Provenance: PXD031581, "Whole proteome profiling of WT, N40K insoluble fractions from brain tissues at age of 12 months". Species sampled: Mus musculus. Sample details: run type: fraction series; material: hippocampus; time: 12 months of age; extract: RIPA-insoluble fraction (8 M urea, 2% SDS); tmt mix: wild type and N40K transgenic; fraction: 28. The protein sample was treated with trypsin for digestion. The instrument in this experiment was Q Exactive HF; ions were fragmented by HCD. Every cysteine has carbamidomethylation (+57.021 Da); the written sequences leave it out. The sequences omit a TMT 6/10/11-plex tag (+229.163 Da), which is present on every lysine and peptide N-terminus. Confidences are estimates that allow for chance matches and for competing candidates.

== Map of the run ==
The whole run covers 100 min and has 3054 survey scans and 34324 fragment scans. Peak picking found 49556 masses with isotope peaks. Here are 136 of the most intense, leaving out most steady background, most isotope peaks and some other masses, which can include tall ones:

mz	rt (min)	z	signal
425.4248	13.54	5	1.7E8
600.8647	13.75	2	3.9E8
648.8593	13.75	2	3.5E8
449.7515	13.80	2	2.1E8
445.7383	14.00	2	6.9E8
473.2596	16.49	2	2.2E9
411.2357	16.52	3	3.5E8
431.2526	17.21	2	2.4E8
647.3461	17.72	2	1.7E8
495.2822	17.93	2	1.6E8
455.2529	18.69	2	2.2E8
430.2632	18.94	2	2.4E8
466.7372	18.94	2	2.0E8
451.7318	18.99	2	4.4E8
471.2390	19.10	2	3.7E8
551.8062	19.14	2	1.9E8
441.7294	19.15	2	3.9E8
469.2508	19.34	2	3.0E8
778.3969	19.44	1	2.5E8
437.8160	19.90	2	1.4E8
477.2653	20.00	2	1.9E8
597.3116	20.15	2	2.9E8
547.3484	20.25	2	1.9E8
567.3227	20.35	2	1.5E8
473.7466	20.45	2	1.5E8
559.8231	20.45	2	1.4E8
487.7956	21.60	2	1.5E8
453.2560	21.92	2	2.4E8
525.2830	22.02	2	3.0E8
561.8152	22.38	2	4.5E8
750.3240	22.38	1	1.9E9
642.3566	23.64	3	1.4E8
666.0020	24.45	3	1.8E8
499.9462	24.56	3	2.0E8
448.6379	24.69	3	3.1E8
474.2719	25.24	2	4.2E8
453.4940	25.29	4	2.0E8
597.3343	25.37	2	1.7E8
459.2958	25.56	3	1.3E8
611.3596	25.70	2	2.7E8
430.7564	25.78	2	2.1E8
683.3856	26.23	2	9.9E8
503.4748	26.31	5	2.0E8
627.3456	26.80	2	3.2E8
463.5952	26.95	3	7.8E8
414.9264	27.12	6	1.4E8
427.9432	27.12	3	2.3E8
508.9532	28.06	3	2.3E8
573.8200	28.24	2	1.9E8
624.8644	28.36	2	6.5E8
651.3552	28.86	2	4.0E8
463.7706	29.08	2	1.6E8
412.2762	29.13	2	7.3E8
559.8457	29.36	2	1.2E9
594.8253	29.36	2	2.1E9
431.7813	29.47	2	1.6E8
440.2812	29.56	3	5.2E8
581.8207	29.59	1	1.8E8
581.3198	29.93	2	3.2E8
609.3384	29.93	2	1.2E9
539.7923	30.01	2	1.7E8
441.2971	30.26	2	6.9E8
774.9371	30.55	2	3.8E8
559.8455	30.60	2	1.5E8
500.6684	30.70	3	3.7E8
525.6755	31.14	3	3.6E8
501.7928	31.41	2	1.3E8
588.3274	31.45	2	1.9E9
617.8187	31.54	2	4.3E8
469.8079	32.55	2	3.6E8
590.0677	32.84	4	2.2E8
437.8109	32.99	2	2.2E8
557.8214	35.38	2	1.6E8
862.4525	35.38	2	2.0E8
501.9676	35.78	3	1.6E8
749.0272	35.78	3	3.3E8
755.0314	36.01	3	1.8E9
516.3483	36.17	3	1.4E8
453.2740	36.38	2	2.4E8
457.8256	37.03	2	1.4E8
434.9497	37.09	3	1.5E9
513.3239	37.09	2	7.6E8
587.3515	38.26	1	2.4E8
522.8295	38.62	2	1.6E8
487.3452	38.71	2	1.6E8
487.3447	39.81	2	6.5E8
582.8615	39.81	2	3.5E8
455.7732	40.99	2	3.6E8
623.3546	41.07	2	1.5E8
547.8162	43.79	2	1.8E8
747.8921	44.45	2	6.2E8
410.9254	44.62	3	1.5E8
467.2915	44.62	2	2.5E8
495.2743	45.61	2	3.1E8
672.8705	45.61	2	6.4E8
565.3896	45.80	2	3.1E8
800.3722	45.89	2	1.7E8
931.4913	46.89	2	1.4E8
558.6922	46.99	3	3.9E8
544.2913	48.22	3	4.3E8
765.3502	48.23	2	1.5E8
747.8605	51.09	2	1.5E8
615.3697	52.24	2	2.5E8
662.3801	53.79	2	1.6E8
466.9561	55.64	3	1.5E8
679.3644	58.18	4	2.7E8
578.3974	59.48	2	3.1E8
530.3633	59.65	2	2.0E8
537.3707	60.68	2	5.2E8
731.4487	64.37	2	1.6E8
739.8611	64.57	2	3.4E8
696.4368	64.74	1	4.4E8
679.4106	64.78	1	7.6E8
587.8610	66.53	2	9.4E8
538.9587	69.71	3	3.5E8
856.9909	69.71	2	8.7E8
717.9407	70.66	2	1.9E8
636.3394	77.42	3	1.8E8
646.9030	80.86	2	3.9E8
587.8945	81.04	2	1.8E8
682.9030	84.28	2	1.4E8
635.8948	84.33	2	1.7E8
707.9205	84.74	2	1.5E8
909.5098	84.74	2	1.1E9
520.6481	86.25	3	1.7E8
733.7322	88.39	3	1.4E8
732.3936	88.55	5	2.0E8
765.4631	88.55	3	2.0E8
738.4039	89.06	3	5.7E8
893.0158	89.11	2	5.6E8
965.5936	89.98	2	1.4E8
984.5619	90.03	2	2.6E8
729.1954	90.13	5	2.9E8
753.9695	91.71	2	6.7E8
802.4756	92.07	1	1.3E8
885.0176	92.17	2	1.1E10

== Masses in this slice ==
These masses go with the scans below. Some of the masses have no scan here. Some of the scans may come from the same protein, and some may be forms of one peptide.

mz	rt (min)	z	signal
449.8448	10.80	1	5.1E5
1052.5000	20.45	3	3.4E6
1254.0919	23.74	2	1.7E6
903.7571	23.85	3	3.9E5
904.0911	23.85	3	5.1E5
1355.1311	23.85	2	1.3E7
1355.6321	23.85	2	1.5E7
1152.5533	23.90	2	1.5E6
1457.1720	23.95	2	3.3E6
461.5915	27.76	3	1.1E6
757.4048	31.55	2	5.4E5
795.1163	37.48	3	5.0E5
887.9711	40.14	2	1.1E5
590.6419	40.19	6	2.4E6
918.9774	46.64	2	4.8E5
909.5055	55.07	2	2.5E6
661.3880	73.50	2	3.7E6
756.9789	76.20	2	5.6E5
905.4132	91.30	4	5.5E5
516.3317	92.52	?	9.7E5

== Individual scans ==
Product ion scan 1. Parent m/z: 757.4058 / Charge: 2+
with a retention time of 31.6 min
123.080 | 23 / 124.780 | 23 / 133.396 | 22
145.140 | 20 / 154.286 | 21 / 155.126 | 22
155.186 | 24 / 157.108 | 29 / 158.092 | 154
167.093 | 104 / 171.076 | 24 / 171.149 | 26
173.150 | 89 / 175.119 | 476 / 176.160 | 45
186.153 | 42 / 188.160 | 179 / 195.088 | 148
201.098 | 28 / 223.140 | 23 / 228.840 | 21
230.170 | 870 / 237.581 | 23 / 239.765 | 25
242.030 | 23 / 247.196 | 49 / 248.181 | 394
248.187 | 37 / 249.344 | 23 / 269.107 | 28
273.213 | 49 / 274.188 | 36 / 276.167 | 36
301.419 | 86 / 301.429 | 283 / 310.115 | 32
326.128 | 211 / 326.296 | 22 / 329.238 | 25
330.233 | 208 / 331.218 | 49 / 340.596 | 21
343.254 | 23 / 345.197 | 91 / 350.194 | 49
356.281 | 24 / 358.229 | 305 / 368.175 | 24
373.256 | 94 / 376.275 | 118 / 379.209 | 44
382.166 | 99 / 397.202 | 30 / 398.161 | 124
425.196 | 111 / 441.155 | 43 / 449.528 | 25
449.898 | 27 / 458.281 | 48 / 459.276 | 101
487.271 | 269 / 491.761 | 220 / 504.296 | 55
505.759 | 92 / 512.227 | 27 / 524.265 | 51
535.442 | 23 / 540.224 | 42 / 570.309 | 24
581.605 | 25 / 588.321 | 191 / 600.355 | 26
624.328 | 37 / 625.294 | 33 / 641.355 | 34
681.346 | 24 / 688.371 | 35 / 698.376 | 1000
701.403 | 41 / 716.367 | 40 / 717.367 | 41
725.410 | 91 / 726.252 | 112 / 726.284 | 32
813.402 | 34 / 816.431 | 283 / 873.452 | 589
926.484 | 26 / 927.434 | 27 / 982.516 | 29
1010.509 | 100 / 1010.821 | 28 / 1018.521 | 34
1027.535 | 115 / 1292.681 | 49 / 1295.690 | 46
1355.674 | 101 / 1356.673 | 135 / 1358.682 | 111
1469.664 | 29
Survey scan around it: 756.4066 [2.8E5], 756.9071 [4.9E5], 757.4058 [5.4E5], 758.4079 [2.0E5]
Suggested sequence: QETLDGHMVVR
Estimated confidence: 0.99
Alternative assignments: -
Protein: a variant or close relative of Neural cell adhesion molecule 1 (Ncam1, P13595)
Peak identities: 157.11 y1-H2O | 158.09 y1-NH3 | 167.09 int GH-CO | 175.12 y1 | 195.09 int GH | 230.17 tag ion | 269.11 int HM | 274.19 y2 | 310.12 int DGH | 326.13 int GHM | 330.23 a1 | 358.23 b1 | 368.18 int HMV | 373.26 y3 | 425.20 int GHMV | 441.16 int DGHM | 459.28 a2 | 487.27 b2 | 504.30 y4 | 505.76 b7++ | 570.31 b3-H2O | 588.32 b3 | 624.33 y5-NH3 | 641.36 y5 | 681.35 y6-NH3 | 698.38 y6 | 701.40 b4 | 813.40 y7 | 816.43 b5 | 873.45 b6 | 926.48 y8 | 982.52 a7 | 1010.51 b7 | 1027.54 y9

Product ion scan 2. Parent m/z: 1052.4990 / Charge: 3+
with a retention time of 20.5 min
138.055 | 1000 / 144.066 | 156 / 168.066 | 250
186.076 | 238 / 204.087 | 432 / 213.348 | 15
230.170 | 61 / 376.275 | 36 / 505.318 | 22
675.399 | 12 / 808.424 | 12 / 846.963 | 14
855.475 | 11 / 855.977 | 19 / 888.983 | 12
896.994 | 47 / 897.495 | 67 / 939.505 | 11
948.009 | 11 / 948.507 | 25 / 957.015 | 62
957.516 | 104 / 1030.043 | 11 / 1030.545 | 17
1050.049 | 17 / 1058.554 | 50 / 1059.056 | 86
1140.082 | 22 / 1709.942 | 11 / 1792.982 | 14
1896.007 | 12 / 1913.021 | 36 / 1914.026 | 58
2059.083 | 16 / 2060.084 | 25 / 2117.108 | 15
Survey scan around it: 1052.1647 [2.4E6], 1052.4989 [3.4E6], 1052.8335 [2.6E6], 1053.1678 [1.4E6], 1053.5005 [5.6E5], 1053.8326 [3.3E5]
Suggested sequence: TSTRN[+1444.5339]ISSEEK isolated at M+1
Estimated confidence: 0.90
Alternative assignments: -
Protein: Neural cell adhesion molecule 1 (Ncam1, P13595)
Peak identities: 138.06 HexNAc fragment oxonium | 144.07 HexNAc fragment oxonium | 168.07 HexNAc-2H2O oxonium | 186.08 HexNAc-H2O oxonium | 204.09 HexNAc oxonium | 230.17 tag ion | 376.28 y1 | 505.32 y2 | 675.40 b4 | 808.42 y5 | 855.48 Y0++ | 855.98 Y0++ isotope | 957.02 Y1++ | 957.52 Y1++ isotope | 1030.04 Y1+Fuc++ | 1030.55 Y1+Fuc++ isotope | 1058.55 Y2++ | 1059.06 Y2++ isotope | 1709.94 Y0 | 1913.02 Y1 | 1914.03 Y1 isotope | 2059.08 Y1+Fuc | 2060.08 Y1+Fuc isotope

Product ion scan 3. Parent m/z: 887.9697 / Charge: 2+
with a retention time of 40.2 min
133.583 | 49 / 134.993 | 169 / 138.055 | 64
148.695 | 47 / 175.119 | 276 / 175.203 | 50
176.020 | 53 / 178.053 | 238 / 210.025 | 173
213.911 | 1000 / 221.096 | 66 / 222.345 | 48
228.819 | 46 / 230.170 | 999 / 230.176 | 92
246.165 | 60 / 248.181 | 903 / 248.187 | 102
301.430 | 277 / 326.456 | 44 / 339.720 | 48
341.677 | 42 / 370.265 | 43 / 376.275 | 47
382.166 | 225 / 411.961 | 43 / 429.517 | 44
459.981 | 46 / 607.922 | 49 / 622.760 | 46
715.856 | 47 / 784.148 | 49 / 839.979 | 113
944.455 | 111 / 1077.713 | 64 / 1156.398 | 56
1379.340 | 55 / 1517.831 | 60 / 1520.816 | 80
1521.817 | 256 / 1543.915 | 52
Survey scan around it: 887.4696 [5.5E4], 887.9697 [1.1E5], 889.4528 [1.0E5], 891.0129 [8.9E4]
Suggested sequence: unidentified

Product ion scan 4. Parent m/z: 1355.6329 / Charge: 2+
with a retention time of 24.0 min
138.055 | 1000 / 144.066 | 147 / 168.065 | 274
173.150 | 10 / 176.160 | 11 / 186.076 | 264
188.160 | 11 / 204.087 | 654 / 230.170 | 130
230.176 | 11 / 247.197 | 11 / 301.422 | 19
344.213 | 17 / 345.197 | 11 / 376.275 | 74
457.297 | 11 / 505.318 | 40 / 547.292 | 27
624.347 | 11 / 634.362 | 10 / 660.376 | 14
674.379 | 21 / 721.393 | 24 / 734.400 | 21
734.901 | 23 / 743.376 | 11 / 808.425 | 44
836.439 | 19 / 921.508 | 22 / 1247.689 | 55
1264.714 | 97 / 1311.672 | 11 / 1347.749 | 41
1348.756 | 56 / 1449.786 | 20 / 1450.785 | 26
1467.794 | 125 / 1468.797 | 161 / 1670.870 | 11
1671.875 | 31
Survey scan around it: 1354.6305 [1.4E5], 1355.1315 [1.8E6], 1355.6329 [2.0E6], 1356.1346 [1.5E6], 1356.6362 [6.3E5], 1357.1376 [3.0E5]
Suggested sequence: NISSEEK with an N-glycan of about 1445 Da, composition not settled, taking the precursor as the M+1 isotope peak
Estimated confidence: 0.90
Alternative assignments: -
Protein: Neural cell adhesion molecule 1 (Ncam1, P13595)
Peak identities: 138.06 HexNAc fragment oxonium | 144.07 HexNAc fragment oxonium | 168.07 HexNAc-2H2O oxonium | 186.08 HexNAc-H2O oxonium | 204.09 HexNAc oxonium | 230.17 tag ion | 344.21 b1 | 376.28 y1 | 457.30 b2 | 505.32 y2 | 634.36 y3 | 721.39 y4 | 734.40 Y1++ | 734.90 Y1++ isotope | 743.38 b5-NH3 | 808.43 y5 | 921.51 y6 | 1264.71 Y0 | 1467.79 Y1 | 1468.80 Y1 isotope | 1670.87 Y2

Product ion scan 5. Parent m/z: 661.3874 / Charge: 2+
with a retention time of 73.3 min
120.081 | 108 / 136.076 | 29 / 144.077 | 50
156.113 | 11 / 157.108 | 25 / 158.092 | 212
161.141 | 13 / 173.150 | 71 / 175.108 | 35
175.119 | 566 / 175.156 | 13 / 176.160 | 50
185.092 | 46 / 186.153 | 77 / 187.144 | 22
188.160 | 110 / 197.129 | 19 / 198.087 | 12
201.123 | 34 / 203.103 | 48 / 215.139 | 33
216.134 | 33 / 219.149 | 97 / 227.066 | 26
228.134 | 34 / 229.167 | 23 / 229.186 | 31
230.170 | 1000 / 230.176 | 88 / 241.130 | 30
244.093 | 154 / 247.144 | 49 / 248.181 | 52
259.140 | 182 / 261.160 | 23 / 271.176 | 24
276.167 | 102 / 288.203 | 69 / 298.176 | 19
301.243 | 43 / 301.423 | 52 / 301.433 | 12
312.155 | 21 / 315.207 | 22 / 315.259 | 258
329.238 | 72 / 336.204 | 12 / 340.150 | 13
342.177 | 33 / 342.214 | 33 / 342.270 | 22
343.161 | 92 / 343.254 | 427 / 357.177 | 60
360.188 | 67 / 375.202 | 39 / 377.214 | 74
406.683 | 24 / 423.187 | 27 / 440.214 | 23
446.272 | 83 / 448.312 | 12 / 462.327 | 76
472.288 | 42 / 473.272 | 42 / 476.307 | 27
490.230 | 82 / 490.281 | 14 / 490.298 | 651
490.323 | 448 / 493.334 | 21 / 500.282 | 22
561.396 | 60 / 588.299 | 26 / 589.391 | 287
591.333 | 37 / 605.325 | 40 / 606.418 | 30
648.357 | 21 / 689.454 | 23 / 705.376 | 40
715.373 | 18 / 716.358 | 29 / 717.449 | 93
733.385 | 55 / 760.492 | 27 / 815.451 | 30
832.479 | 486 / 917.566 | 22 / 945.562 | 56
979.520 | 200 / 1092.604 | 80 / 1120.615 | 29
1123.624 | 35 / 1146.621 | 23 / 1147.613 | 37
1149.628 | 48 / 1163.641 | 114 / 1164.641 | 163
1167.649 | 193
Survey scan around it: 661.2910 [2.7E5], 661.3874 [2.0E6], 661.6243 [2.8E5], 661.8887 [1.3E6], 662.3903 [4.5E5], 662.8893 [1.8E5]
Suggested sequence: LFVQDLTTR
Estimated confidence: 0.99
Alternative assignments: -
Protein: Kinesin heavy chain isoform 5C (Kif5c, P28738)
Peak identities: 120.08 immonium F | 157.11 y1-H2O | 158.09 y1-NH3 | 175.11 int TT-CO | 175.12 y1 | 185.09 int TT-H2O | 187.14 int LT-CO | 197.13 int LT-H2O | 203.10 int TT | 215.14 int LT | 219.15 int FV-CO | 228.13 int VQ | 230.17 tag ion | 244.09 int QD | 247.14 int FV | 259.14 y2-NH3 | 276.17 y2 | 315.26 a1 | 343.16 int VQD | 343.25 b1 | 357.18 int QDL | 360.19 y3-NH3 | 375.20 int FVQ | 377.21 y3 | 462.33 a2 | 472.29 y4-H2O | 473.27 y4-NH3 | 490.23 int FVQD | 490.30 y4 | 490.32 b2 | 561.40 a3 | 588.30 y5-NH3 | 589.39 b3 | 605.33 y5 | 689.45 a4 | 715.37 y6-H2O | 716.36 y6-NH3 | 717.45 b4 | 733.39 y6 | 815.45 b5-NH3 | 832.48 b5 | 917.57 a6 | 945.56 b6 | 979.52 y8

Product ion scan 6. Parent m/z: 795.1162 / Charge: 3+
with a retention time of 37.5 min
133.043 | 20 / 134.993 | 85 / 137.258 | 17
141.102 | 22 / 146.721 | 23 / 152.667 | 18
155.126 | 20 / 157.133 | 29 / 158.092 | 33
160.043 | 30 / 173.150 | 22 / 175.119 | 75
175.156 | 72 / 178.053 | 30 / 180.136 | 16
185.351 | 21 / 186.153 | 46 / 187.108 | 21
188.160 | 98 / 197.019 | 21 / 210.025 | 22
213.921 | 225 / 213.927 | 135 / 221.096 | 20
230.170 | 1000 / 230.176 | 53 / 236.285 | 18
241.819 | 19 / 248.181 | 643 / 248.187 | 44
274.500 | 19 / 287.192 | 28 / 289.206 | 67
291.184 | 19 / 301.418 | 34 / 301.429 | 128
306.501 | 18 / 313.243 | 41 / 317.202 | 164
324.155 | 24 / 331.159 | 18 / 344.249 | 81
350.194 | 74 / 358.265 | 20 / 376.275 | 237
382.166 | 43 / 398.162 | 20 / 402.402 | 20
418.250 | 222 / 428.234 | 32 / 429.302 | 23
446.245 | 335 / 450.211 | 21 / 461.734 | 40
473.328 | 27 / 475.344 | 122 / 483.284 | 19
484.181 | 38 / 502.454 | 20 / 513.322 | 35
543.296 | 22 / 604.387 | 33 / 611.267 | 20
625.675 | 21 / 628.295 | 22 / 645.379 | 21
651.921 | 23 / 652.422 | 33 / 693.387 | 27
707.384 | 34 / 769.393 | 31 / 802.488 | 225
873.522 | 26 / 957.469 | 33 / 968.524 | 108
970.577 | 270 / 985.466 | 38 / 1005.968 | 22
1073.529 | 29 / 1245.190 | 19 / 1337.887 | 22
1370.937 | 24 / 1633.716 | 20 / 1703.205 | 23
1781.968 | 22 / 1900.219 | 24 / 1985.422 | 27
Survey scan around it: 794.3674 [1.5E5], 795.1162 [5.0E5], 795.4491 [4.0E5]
Suggested sequence: SEPPESEAKPAPTEVK
Estimated confidence: 0.99
Alternative assignments: -
Protein: Neural cell adhesion molecule 1 (Ncam1, P13595)
Peak identities: 230.17 tag ion | 289.21 a1 | 317.20 b1 | 324.16 int EPP | 358.27 y1-H2O | 376.28 y1 | 418.25 a2 | 428.23 b2-H2O | 446.25 b2 | 475.34 y2 | 543.30 b3 | 604.39 y3 | 611.27 int PPESEA | 645.38 int SEAK | 707.38 b9++ | 769.39 b5 | 802.49 y5 | 873.52 y6 | 957.47 a7 | 970.58 y7 | 985.47 b7

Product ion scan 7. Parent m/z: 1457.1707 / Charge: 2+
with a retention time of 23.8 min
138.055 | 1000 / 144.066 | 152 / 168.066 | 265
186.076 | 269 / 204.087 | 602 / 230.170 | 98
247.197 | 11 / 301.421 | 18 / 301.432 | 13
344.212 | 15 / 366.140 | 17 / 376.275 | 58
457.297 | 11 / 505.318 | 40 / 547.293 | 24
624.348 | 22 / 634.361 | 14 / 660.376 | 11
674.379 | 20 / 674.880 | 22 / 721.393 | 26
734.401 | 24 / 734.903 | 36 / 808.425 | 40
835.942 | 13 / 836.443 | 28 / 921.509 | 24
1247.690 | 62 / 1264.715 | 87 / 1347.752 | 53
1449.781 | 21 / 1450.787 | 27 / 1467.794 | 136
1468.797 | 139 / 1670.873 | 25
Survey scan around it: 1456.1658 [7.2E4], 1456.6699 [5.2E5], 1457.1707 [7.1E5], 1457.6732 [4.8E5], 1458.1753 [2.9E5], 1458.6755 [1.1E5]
Suggested sequence: NISSEEK with an N-glycan of about 1648 Da, composition not settled, taking the precursor as the M+1 isotope peak
Estimated confidence: 0.90
Alternative assignments: -
Protein: Neural cell adhesion molecule 1 (Ncam1, P13595)
Peak identities: 138.06 HexNAc fragment oxonium | 144.07 HexNAc fragment oxonium | 168.07 HexNAc-2H2O oxonium | 186.08 HexNAc-H2O oxonium | 204.09 HexNAc oxonium | 230.17 tag ion | 344.21 b1 | 366.14 HexHexNAc oxonium | 376.28 y1 | 457.30 b2 | 505.32 y2 | 634.36 y3 | 721.39 y4 | 734.40 Y1++ | 734.90 Y1++ isotope | 808.43 y5 | 835.94 Y2++ | 921.51 y6 | 1264.72 Y0 | 1467.79 Y1 | 1468.80 Y1 isotope | 1670.87 Y2

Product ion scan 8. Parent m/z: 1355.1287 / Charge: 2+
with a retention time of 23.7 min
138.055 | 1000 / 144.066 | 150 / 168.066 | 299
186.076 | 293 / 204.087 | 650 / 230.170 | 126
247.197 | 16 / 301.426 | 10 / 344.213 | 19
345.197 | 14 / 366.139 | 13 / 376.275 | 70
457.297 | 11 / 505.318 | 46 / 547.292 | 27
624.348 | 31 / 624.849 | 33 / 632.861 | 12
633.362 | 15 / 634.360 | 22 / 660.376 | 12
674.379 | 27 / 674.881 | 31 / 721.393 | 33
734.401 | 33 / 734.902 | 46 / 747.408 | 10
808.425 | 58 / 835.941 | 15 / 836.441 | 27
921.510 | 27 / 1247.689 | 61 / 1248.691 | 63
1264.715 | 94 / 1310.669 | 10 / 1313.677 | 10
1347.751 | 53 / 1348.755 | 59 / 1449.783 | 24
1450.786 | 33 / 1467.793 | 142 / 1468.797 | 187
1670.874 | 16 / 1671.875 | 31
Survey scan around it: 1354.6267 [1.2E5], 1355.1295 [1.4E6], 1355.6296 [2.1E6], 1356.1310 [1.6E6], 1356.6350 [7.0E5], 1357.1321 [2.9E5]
Suggested sequence: NISSEEK with an N-glycan of about 1445 Da, composition not settled
Estimated confidence: 0.90
Alternative assignments: -
Protein: Neural cell adhesion molecule 1 (Ncam1, P13595)
Peak identities: 138.06 HexNAc fragment oxonium | 144.07 HexNAc fragment oxonium | 168.07 HexNAc-2H2O oxonium | 186.08 HexNAc-H2O oxonium | 204.09 HexNAc oxonium | 230.17 tag ion | 344.21 b1 | 366.14 HexHexNAc oxonium | 376.28 y1 | 457.30 b2 | 505.32 y2 | 632.86 Y0++ | 633.36 Y0++ isotope | 634.36 y3 | 721.39 y4 | 734.40 Y1++ | 734.90 Y1++ isotope | 808.43 y5 | 835.94 Y2++ | 836.44 Y2++ isotope | 921.51 y6 | 1264.72 Y0 | 1467.79 Y1 | 1468.80 Y1 isotope | 1670.87 Y2 | 1671.88 Y2 isotope

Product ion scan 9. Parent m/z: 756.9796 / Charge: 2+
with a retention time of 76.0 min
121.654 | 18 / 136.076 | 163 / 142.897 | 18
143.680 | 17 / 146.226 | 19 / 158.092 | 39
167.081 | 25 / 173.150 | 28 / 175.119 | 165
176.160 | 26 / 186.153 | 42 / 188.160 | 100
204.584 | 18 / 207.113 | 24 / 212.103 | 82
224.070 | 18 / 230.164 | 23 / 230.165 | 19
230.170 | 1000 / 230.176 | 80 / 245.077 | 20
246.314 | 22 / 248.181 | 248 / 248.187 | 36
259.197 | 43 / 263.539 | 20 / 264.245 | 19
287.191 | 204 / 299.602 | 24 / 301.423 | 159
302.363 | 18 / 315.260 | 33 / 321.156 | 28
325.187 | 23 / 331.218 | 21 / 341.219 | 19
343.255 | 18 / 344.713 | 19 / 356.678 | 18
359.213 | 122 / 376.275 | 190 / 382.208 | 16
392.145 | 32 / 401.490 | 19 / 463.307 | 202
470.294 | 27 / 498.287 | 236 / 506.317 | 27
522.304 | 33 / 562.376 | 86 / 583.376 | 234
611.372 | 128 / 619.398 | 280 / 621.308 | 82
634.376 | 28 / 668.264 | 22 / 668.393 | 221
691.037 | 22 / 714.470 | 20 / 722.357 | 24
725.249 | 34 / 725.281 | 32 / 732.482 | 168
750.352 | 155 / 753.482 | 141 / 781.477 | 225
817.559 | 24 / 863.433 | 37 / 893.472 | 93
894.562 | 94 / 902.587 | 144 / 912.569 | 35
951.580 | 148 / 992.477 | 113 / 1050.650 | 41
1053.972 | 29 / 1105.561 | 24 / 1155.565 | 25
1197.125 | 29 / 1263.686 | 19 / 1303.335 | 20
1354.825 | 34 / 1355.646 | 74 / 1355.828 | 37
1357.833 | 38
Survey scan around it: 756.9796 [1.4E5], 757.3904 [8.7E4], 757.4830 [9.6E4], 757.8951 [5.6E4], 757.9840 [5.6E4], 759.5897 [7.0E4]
Suggested sequence: GPNIGLIGVSK
Estimated confidence: 0.99
Alternative assignments: -
Protein: Acyl-coenzyme A thioesterase 6 (Acot6, Q32Q92)
Peak identities: 230.17 tag ion | 259.20 a1 | 287.19 b1 | 325.19 int PNI | 341.22 int GLIG | 376.28 y1 | 382.21 int PNIG | 463.31 y2 | 470.29 a3 | 498.29 b3 | 562.38 y3 | 583.38 a4 | 611.37 b4 | 619.40 y4 | 668.39 b5 | 714.47 y5-H2O | 732.48 y5 | 753.48 a6 | 781.48 b6 | 894.56 b7 | 902.59 y7 | 951.58 b8 | 1050.65 b9
Another precursor seems to contribute: EFDEIELAYR/2 at m/z 757.39, with 175.12 y1 | 522.30 y4 | 621.31 b3 | 750.35 b4 | 863.43 b5 | 893.47 y7 | 992.48 b6 | 1105.56 b7 | 1155.57 y9

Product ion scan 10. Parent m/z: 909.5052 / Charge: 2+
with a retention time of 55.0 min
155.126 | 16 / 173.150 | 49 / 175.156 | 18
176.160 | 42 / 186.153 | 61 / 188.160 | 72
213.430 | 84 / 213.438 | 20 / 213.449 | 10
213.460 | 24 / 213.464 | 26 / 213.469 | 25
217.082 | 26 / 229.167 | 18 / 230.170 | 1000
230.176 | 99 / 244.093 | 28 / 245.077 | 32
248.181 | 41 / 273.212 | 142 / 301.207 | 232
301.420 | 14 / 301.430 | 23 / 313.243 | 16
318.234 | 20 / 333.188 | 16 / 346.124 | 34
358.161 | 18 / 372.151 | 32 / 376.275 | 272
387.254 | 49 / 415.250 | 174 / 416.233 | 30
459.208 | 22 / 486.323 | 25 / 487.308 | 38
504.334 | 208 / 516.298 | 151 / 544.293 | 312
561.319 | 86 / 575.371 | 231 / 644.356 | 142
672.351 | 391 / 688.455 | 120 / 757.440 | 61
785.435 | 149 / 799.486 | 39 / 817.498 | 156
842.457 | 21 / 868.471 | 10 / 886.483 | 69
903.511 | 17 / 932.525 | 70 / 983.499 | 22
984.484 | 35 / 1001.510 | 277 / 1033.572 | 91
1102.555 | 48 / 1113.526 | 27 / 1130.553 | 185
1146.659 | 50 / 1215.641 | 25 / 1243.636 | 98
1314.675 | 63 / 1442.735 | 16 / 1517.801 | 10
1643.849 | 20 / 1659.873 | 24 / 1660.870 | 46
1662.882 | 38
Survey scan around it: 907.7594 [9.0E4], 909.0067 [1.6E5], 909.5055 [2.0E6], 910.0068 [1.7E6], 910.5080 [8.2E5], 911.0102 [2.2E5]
Suggested sequence: ANEQLTDELAQK
Estimated confidence: 0.99
Alternative assignments: -
Protein: Kinesin heavy chain isoform 5C (Kif5c, P28738)
Peak identities: 217.08 int TD | 230.17 tag ion | 244.09 int NE | 245.08 int DE | 273.21 a1 | 301.21 b1 | 346.12 int TDE | 358.16 int DEL | 372.15 int NEQ | 376.28 y1 | 387.25 a2 | 415.25 b2 | 459.21 int LTDE | 486.32 y2-H2O | 487.31 y2-NH3 | 504.33 y2 | 516.30 a3 | 544.29 b3 | 575.37 y3 | 644.36 a4 | 672.35 b4 | 688.46 y4 | 757.44 a5 | 785.44 b5 | 799.49 y5-H2O | 817.50 y5 | 868.47 b6-H2O | 886.48 b6 | 932.53 y6 | 983.50 b7-H2O | 984.48 b7-NH3 | 1001.51 b7 | 1033.57 y7 | 1102.56 a8 | 1113.53 b8-NH3 | 1130.55 b8 | 1146.66 y8 | 1215.64 a9 | 1243.64 b9 | 1314.68 b10 | 1442.74 b11 | 1517.80 y11

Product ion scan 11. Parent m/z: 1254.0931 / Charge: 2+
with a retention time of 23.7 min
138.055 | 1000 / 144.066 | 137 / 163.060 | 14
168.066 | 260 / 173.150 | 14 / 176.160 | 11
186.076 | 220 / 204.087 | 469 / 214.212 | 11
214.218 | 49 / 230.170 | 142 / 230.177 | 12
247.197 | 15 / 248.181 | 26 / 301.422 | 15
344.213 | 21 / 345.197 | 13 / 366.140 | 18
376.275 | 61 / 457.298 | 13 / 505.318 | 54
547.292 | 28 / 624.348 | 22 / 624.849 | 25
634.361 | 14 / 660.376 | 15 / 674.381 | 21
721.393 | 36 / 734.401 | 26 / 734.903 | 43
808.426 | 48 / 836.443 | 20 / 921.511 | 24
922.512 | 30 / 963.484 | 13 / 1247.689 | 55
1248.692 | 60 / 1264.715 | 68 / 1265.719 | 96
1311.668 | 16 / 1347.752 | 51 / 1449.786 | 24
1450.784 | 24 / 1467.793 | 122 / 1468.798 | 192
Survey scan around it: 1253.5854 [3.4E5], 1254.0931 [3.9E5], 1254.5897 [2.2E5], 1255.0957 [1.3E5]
Suggested sequence: NISSEEK, glycosylated (about 1241 Da of glycan, composition uncertain), taking the precursor as the M+1 isotope peak
Estimated confidence: 0.90
Alternative assignments: -
Protein: Neural cell adhesion molecule 1 (Ncam1, P13595)
Peak identities: 138.06 HexNAc fragment oxonium | 144.07 HexNAc fragment oxonium | 168.07 HexNAc-2H2O oxonium | 186.08 HexNAc-H2O oxonium | 204.09 HexNAc oxonium | 230.17 tag ion | 344.21 b1 | 366.14 HexHexNAc oxonium | 376.28 y1 | 457.30 b2 | 505.32 y2 | 634.36 y3 | 721.39 y4 | 734.40 Y1++ | 734.90 Y1++ isotope | 808.43 y5 | 921.51 y6 | 1264.72 Y0 | 1265.72 Y0 isotope | 1467.79 Y1 | 1468.80 Y1 isotope

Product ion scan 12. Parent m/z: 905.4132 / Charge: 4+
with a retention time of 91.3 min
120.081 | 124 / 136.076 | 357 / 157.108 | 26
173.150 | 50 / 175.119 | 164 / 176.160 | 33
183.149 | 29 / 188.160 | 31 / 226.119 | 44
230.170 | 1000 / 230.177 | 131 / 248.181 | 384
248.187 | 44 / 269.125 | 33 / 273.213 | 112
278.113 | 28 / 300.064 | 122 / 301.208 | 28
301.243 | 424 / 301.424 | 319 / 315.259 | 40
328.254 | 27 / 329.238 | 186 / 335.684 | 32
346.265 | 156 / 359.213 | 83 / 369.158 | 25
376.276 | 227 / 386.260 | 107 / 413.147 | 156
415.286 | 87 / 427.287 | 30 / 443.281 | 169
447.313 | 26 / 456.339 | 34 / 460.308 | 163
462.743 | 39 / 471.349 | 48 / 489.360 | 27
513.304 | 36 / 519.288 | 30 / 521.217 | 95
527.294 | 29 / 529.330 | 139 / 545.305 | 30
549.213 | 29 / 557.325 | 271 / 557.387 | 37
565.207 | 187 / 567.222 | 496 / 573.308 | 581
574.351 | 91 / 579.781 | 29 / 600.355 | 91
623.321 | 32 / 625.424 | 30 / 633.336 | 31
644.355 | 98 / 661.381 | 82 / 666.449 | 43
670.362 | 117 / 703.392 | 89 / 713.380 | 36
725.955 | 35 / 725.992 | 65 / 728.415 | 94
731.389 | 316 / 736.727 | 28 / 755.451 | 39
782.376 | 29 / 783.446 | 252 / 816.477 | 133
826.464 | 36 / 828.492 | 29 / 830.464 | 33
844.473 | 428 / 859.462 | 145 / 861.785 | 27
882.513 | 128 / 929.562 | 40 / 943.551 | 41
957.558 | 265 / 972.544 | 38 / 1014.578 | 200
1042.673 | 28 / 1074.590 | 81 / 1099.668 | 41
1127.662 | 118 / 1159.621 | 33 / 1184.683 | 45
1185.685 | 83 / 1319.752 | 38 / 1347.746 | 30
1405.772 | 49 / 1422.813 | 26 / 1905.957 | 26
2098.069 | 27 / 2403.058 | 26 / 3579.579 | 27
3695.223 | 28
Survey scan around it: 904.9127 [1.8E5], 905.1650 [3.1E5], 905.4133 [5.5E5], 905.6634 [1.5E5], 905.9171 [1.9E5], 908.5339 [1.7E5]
Suggested sequence: unidentified

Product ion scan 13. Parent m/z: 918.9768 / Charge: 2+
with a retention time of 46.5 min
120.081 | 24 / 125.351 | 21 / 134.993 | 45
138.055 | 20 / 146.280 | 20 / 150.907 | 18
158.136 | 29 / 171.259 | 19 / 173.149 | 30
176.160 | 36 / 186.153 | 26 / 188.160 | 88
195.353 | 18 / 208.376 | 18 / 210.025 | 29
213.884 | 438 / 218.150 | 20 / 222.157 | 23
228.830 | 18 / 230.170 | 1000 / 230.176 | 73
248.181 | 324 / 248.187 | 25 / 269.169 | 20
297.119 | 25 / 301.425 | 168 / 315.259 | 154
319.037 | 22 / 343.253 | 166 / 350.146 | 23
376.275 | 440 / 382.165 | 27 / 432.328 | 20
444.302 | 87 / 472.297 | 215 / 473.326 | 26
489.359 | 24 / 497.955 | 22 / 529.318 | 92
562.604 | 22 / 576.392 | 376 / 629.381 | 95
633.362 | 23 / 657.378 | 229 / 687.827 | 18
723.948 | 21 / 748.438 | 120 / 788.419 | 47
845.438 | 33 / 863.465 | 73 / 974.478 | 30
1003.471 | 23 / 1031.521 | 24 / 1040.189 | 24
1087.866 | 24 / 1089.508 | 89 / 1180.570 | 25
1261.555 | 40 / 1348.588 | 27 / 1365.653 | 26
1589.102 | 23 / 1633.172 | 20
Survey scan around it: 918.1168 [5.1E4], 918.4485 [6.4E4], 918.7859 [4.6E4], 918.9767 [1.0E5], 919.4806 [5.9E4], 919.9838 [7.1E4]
Suggested sequence: LEGQMGEDGN[+0.9840]SIK
Estimated confidence: 0.99
Alternative assignments: -
Protein: Neural cell adhesion molecule 1 (Ncam1, P13595)
Peak identities: 230.17 tag ion | 315.26 a1 | 343.25 b1 | 376.28 y1 | 444.30 a2 | 472.30 b2 | 489.36 y2 | 529.32 b3 | 576.39 y3 | 629.38 a4 | 657.38 b4 | 748.44 y5 | 788.42 b5 | 845.44 b6 | 863.47 y6 | 974.48 b7 | 1031.52 y8-H2O | 1089.51 b8 | 1180.57 y9 | 1261.56 b10 | 1348.59 b11 | 1365.65 y11

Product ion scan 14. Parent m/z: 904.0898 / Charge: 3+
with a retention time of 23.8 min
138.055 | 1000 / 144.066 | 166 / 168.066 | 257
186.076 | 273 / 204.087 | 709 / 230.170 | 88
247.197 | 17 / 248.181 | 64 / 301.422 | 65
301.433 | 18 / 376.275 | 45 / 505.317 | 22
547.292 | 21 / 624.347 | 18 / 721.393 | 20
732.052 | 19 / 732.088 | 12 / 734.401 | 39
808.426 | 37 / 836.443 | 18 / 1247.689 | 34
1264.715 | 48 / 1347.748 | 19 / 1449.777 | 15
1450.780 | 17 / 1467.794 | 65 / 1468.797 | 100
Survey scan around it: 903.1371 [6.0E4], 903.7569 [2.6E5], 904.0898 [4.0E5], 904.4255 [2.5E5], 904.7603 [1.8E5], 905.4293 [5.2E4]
Suggested sequence: NISSEEK with an N-glycan of about 1445 Da, composition not settled, taking the precursor as the M+1 isotope peak
Estimated confidence: 0.90
Alternative assignments: -
Protein: Neural cell adhesion molecule 1 (Ncam1, P13595)
Peak identities: 138.06 HexNAc fragment oxonium | 144.07 HexNAc fragment oxonium | 168.07 HexNAc-2H2O oxonium | 186.08 HexNAc-H2O oxonium | 204.09 HexNAc oxonium | 230.17 tag ion | 376.28 y1 | 505.32 y2 | 721.39 y4 | 734.40 Y1++ | 808.43 y5 | 1264.72 Y0 | 1467.79 Y1 | 1468.80 Y1 isotope

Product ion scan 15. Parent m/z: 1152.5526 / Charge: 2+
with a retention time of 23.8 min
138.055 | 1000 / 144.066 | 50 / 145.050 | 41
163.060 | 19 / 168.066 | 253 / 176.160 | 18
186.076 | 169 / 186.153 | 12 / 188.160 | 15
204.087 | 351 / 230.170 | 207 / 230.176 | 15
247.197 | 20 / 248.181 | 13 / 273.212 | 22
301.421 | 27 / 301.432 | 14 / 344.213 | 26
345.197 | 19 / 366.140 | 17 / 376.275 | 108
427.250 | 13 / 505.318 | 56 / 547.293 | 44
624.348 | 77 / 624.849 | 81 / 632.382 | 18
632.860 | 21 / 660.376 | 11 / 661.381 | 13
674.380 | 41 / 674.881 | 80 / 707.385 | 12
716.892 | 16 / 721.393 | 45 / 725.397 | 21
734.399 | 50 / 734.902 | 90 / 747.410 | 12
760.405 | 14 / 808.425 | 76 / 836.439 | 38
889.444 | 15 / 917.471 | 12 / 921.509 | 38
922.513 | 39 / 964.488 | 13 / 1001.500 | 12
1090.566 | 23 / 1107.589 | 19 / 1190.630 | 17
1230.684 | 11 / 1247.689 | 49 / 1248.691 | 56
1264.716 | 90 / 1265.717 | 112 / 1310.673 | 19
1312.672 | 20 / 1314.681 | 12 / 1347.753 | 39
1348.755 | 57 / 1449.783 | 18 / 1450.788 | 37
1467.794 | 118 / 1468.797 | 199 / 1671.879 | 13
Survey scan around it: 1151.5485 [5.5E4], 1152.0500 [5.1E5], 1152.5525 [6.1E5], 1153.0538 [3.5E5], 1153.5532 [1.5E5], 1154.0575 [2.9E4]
Suggested sequence: NISSEEK with an N-glycan of about 1038 Da, composition not settled, taking the precursor as the M+1 isotope peak
Estimated confidence: 0.90
Alternative assignments: -
Protein: Neural cell adhesion molecule 1 (Ncam1, P13595)
Peak identities: 138.06 HexNAc fragment oxonium | 144.07 HexNAc fragment oxonium | 168.07 HexNAc-2H2O oxonium | 186.08 HexNAc-H2O oxonium | 204.09 HexNAc oxonium | 230.17 tag ion | 344.21 b1 | 366.14 HexHexNAc oxonium | 376.28 y1 | 505.32 y2 | 632.86 Y0++ | 721.39 y4 | 734.40 Y1++ | 760.41 b5 | 808.43 y5 | 889.44 b6 | 921.51 y6 | 922.51 y6 isotope | 1264.72 Y0 | 1265.72 Y0 isotope | 1467.79 Y1 | 1468.80 Y1 isotope

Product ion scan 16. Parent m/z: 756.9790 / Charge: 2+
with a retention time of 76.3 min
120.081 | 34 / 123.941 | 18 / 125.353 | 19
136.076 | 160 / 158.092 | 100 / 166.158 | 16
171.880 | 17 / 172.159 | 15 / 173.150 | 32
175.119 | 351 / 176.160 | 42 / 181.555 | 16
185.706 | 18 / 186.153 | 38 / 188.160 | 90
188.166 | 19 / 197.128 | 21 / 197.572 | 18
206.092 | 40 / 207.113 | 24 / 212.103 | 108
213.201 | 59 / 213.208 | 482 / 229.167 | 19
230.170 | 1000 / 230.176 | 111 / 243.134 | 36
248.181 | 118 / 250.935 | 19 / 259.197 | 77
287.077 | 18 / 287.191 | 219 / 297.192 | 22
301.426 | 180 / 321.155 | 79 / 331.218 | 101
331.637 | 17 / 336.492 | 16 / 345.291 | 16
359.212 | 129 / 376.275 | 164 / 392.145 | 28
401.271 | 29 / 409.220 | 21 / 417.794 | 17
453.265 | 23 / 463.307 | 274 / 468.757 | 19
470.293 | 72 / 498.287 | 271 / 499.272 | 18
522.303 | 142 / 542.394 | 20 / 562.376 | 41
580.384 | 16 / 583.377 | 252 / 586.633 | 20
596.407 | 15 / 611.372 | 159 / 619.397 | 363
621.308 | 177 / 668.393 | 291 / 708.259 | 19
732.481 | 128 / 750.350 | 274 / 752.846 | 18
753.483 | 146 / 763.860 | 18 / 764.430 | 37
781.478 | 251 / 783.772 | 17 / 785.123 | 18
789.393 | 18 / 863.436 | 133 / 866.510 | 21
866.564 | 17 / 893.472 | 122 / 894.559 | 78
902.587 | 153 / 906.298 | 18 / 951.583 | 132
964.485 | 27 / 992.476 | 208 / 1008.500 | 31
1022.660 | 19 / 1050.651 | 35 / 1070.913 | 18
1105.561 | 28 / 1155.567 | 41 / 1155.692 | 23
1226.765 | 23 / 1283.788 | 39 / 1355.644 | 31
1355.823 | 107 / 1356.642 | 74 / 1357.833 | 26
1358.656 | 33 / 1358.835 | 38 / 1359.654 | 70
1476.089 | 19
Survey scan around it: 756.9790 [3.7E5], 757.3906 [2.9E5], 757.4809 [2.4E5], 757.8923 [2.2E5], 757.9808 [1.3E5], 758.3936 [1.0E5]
Same precursor as scan 9 and at about the same time. Recurring here: scan 9's b8, b9, y1, y2, y3, y4, y5 and y7.
Suggested sequence: GPNIGLIGVSK
Estimated confidence: 0.99
Alternative assignments: -
Protein: Acyl-coenzyme A thioesterase 6 (Acot6, Q32Q92)
Peak identities: 230.17 tag ion | 259.20 a1 | 287.19 b1 | 376.28 y1 | 463.31 y2 | 470.29 a3 | 498.29 b3 | 562.38 y3 | 583.38 a4 | 611.37 b4 | 619.40 y4 | 668.39 b5 | 732.48 y5 | 753.48 a6 | 781.48 b6 | 866.56 a7 | 894.56 b7 | 902.59 y7 | 951.58 b8 | 1022.66 a9 | 1050.65 b9 | 1226.77 y10
Another precursor seems to contribute: EFDEIELAYR/2 at m/z 757.39, with 175.12 y1 | 409.22 y3 | 522.30 y4 | 621.31 b3 | 750.35 b4 | 764.43 y6 | 863.44 b5 | 893.47 y7 | 992.48 b6 | 1008.50 y8 | 1105.56 b7 | 1155.57 y9

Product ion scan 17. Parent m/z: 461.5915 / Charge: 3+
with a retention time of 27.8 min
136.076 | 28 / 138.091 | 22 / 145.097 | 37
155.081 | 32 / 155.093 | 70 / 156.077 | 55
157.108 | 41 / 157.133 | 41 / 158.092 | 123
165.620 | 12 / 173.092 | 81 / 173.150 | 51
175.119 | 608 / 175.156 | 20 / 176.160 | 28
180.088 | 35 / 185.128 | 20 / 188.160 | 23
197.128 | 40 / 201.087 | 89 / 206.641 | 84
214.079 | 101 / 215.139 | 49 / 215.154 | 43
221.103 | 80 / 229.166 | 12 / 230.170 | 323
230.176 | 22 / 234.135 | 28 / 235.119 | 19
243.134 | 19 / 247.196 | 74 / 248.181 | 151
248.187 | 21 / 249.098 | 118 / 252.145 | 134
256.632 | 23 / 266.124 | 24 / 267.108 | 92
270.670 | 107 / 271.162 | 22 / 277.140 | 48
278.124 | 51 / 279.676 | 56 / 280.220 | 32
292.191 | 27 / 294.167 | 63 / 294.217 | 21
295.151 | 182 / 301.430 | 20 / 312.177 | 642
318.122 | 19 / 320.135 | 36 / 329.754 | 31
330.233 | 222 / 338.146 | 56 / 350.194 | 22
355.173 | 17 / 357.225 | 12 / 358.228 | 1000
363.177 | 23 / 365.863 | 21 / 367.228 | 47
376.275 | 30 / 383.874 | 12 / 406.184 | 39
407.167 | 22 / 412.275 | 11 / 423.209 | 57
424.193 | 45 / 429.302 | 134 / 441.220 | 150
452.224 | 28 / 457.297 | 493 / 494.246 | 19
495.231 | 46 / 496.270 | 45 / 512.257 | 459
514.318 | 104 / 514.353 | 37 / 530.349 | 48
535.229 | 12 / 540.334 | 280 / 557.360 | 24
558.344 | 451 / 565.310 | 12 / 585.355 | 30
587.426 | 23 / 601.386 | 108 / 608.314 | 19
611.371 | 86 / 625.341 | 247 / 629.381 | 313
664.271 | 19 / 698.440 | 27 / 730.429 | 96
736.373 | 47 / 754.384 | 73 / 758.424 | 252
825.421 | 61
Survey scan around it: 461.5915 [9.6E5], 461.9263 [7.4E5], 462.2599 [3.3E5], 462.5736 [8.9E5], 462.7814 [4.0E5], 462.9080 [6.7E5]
Suggested sequence: QVTAELAEHR
Estimated confidence: 0.99
Alternative assignments: -
Protein: PH and SEC7 domain-containing protein 2 (Psd2, Q6P1I6)
Peak identities: 145.10 int TA-CO | 155.08 int TA-H2O | 157.11 y1-H2O | 157.13 int LA-CO | 158.09 y1-NH3 | 173.09 int TA | 175.12 y1 | 185.13 int LA | 201.09 int AE | 215.14 int EL-CO | 230.17 tag ion | 243.13 int EL | 249.10 int EH-H2O | 256.63 y4++ | 267.11 int EH | 294.17 y2-H2O | 295.15 y2-NH3 | 312.18 y2 | 320.14 int AEH-H2O | 330.23 a1 | 338.15 int AEH | 358.23 b1 | 423.21 y3-H2O | 424.19 y3-NH3 | 429.30 a2 | 441.22 y3 | 457.30 b2 | 494.25 y4-H2O | 495.23 y4-NH3 | 512.26 y4 | 530.35 a3 | 540.33 b3-H2O | 558.34 b3 | 601.39 a4 | 608.31 y5-NH3 | 611.37 b4-H2O | 625.34 y5 | 629.38 b4 | 730.43 a5 | 736.37 y6-H2O | 754.38 y6 | 758.42 b5 | 825.42 y7

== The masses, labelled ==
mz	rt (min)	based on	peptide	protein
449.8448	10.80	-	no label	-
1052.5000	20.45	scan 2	TSTRN[+1444.5339]ISSEEK isolated at M+1	Ncam1
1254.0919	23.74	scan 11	NISSEEK, glycosylated (about 1241 Da of glycan, composition uncertain), taking the precursor as the M+1 isotope peak	Ncam1
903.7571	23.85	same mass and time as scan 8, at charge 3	NISSEEK, glycosylated (about 1445 Da of glycan, composition uncertain)	Ncam1
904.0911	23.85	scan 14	NISSEEK with an N-glycan of about 1445 Da, composition not settled, taking the precursor as the M+1 isotope peak	Ncam1
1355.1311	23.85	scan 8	NISSEEK, glycosylated (about 1445 Da of glycan, composition uncertain)	Ncam1
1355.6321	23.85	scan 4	NISSEEK plus an N-glycan near 1445 Da; its composition is open, taking the precursor as the M+1 isotope peak	Ncam1
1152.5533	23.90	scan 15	NISSEEK with an N-glycan of about 1038 Da, composition not settled, taking the precursor as the M+1 isotope peak	Ncam1
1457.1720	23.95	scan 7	NISSEEK, glycosylated (about 1648 Da of glycan, composition uncertain), taking the precursor as the M+1 isotope peak	Ncam1
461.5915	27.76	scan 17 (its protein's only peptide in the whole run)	QVTAELAEHR	Psd2 (rests on one peptide)
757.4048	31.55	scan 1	QETLDGHMVVR	a variant or close relative of Ncam1
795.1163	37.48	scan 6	SEPPESEAKPAPTEVK	Ncam1
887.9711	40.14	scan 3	no label	-
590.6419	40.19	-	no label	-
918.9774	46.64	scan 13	LEGQMGEDGN[+0.9840]SIK	Ncam1
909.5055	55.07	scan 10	ANEQLTDELAQK	Kif5c
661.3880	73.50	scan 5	LFVQDLTTR	Kif5c
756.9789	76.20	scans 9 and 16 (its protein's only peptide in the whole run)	GPNIGLIGVSK	Acot6 (rests on one peptide)
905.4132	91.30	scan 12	no label	-
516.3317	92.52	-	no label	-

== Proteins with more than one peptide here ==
- Scans 1, 2, 4, 6, 7, 8, 11, 13, 14 and 15: 5 peptides of Neural cell adhesion molecule 1 (Ncam1, P13595) or of its close relatives.
- Scans 5 and 10: 2 peptides of Kinesin heavy chain isoform 5C (Kif5c, P28738). These scans cover residues 510-521 and 803-811 of its 956 residues.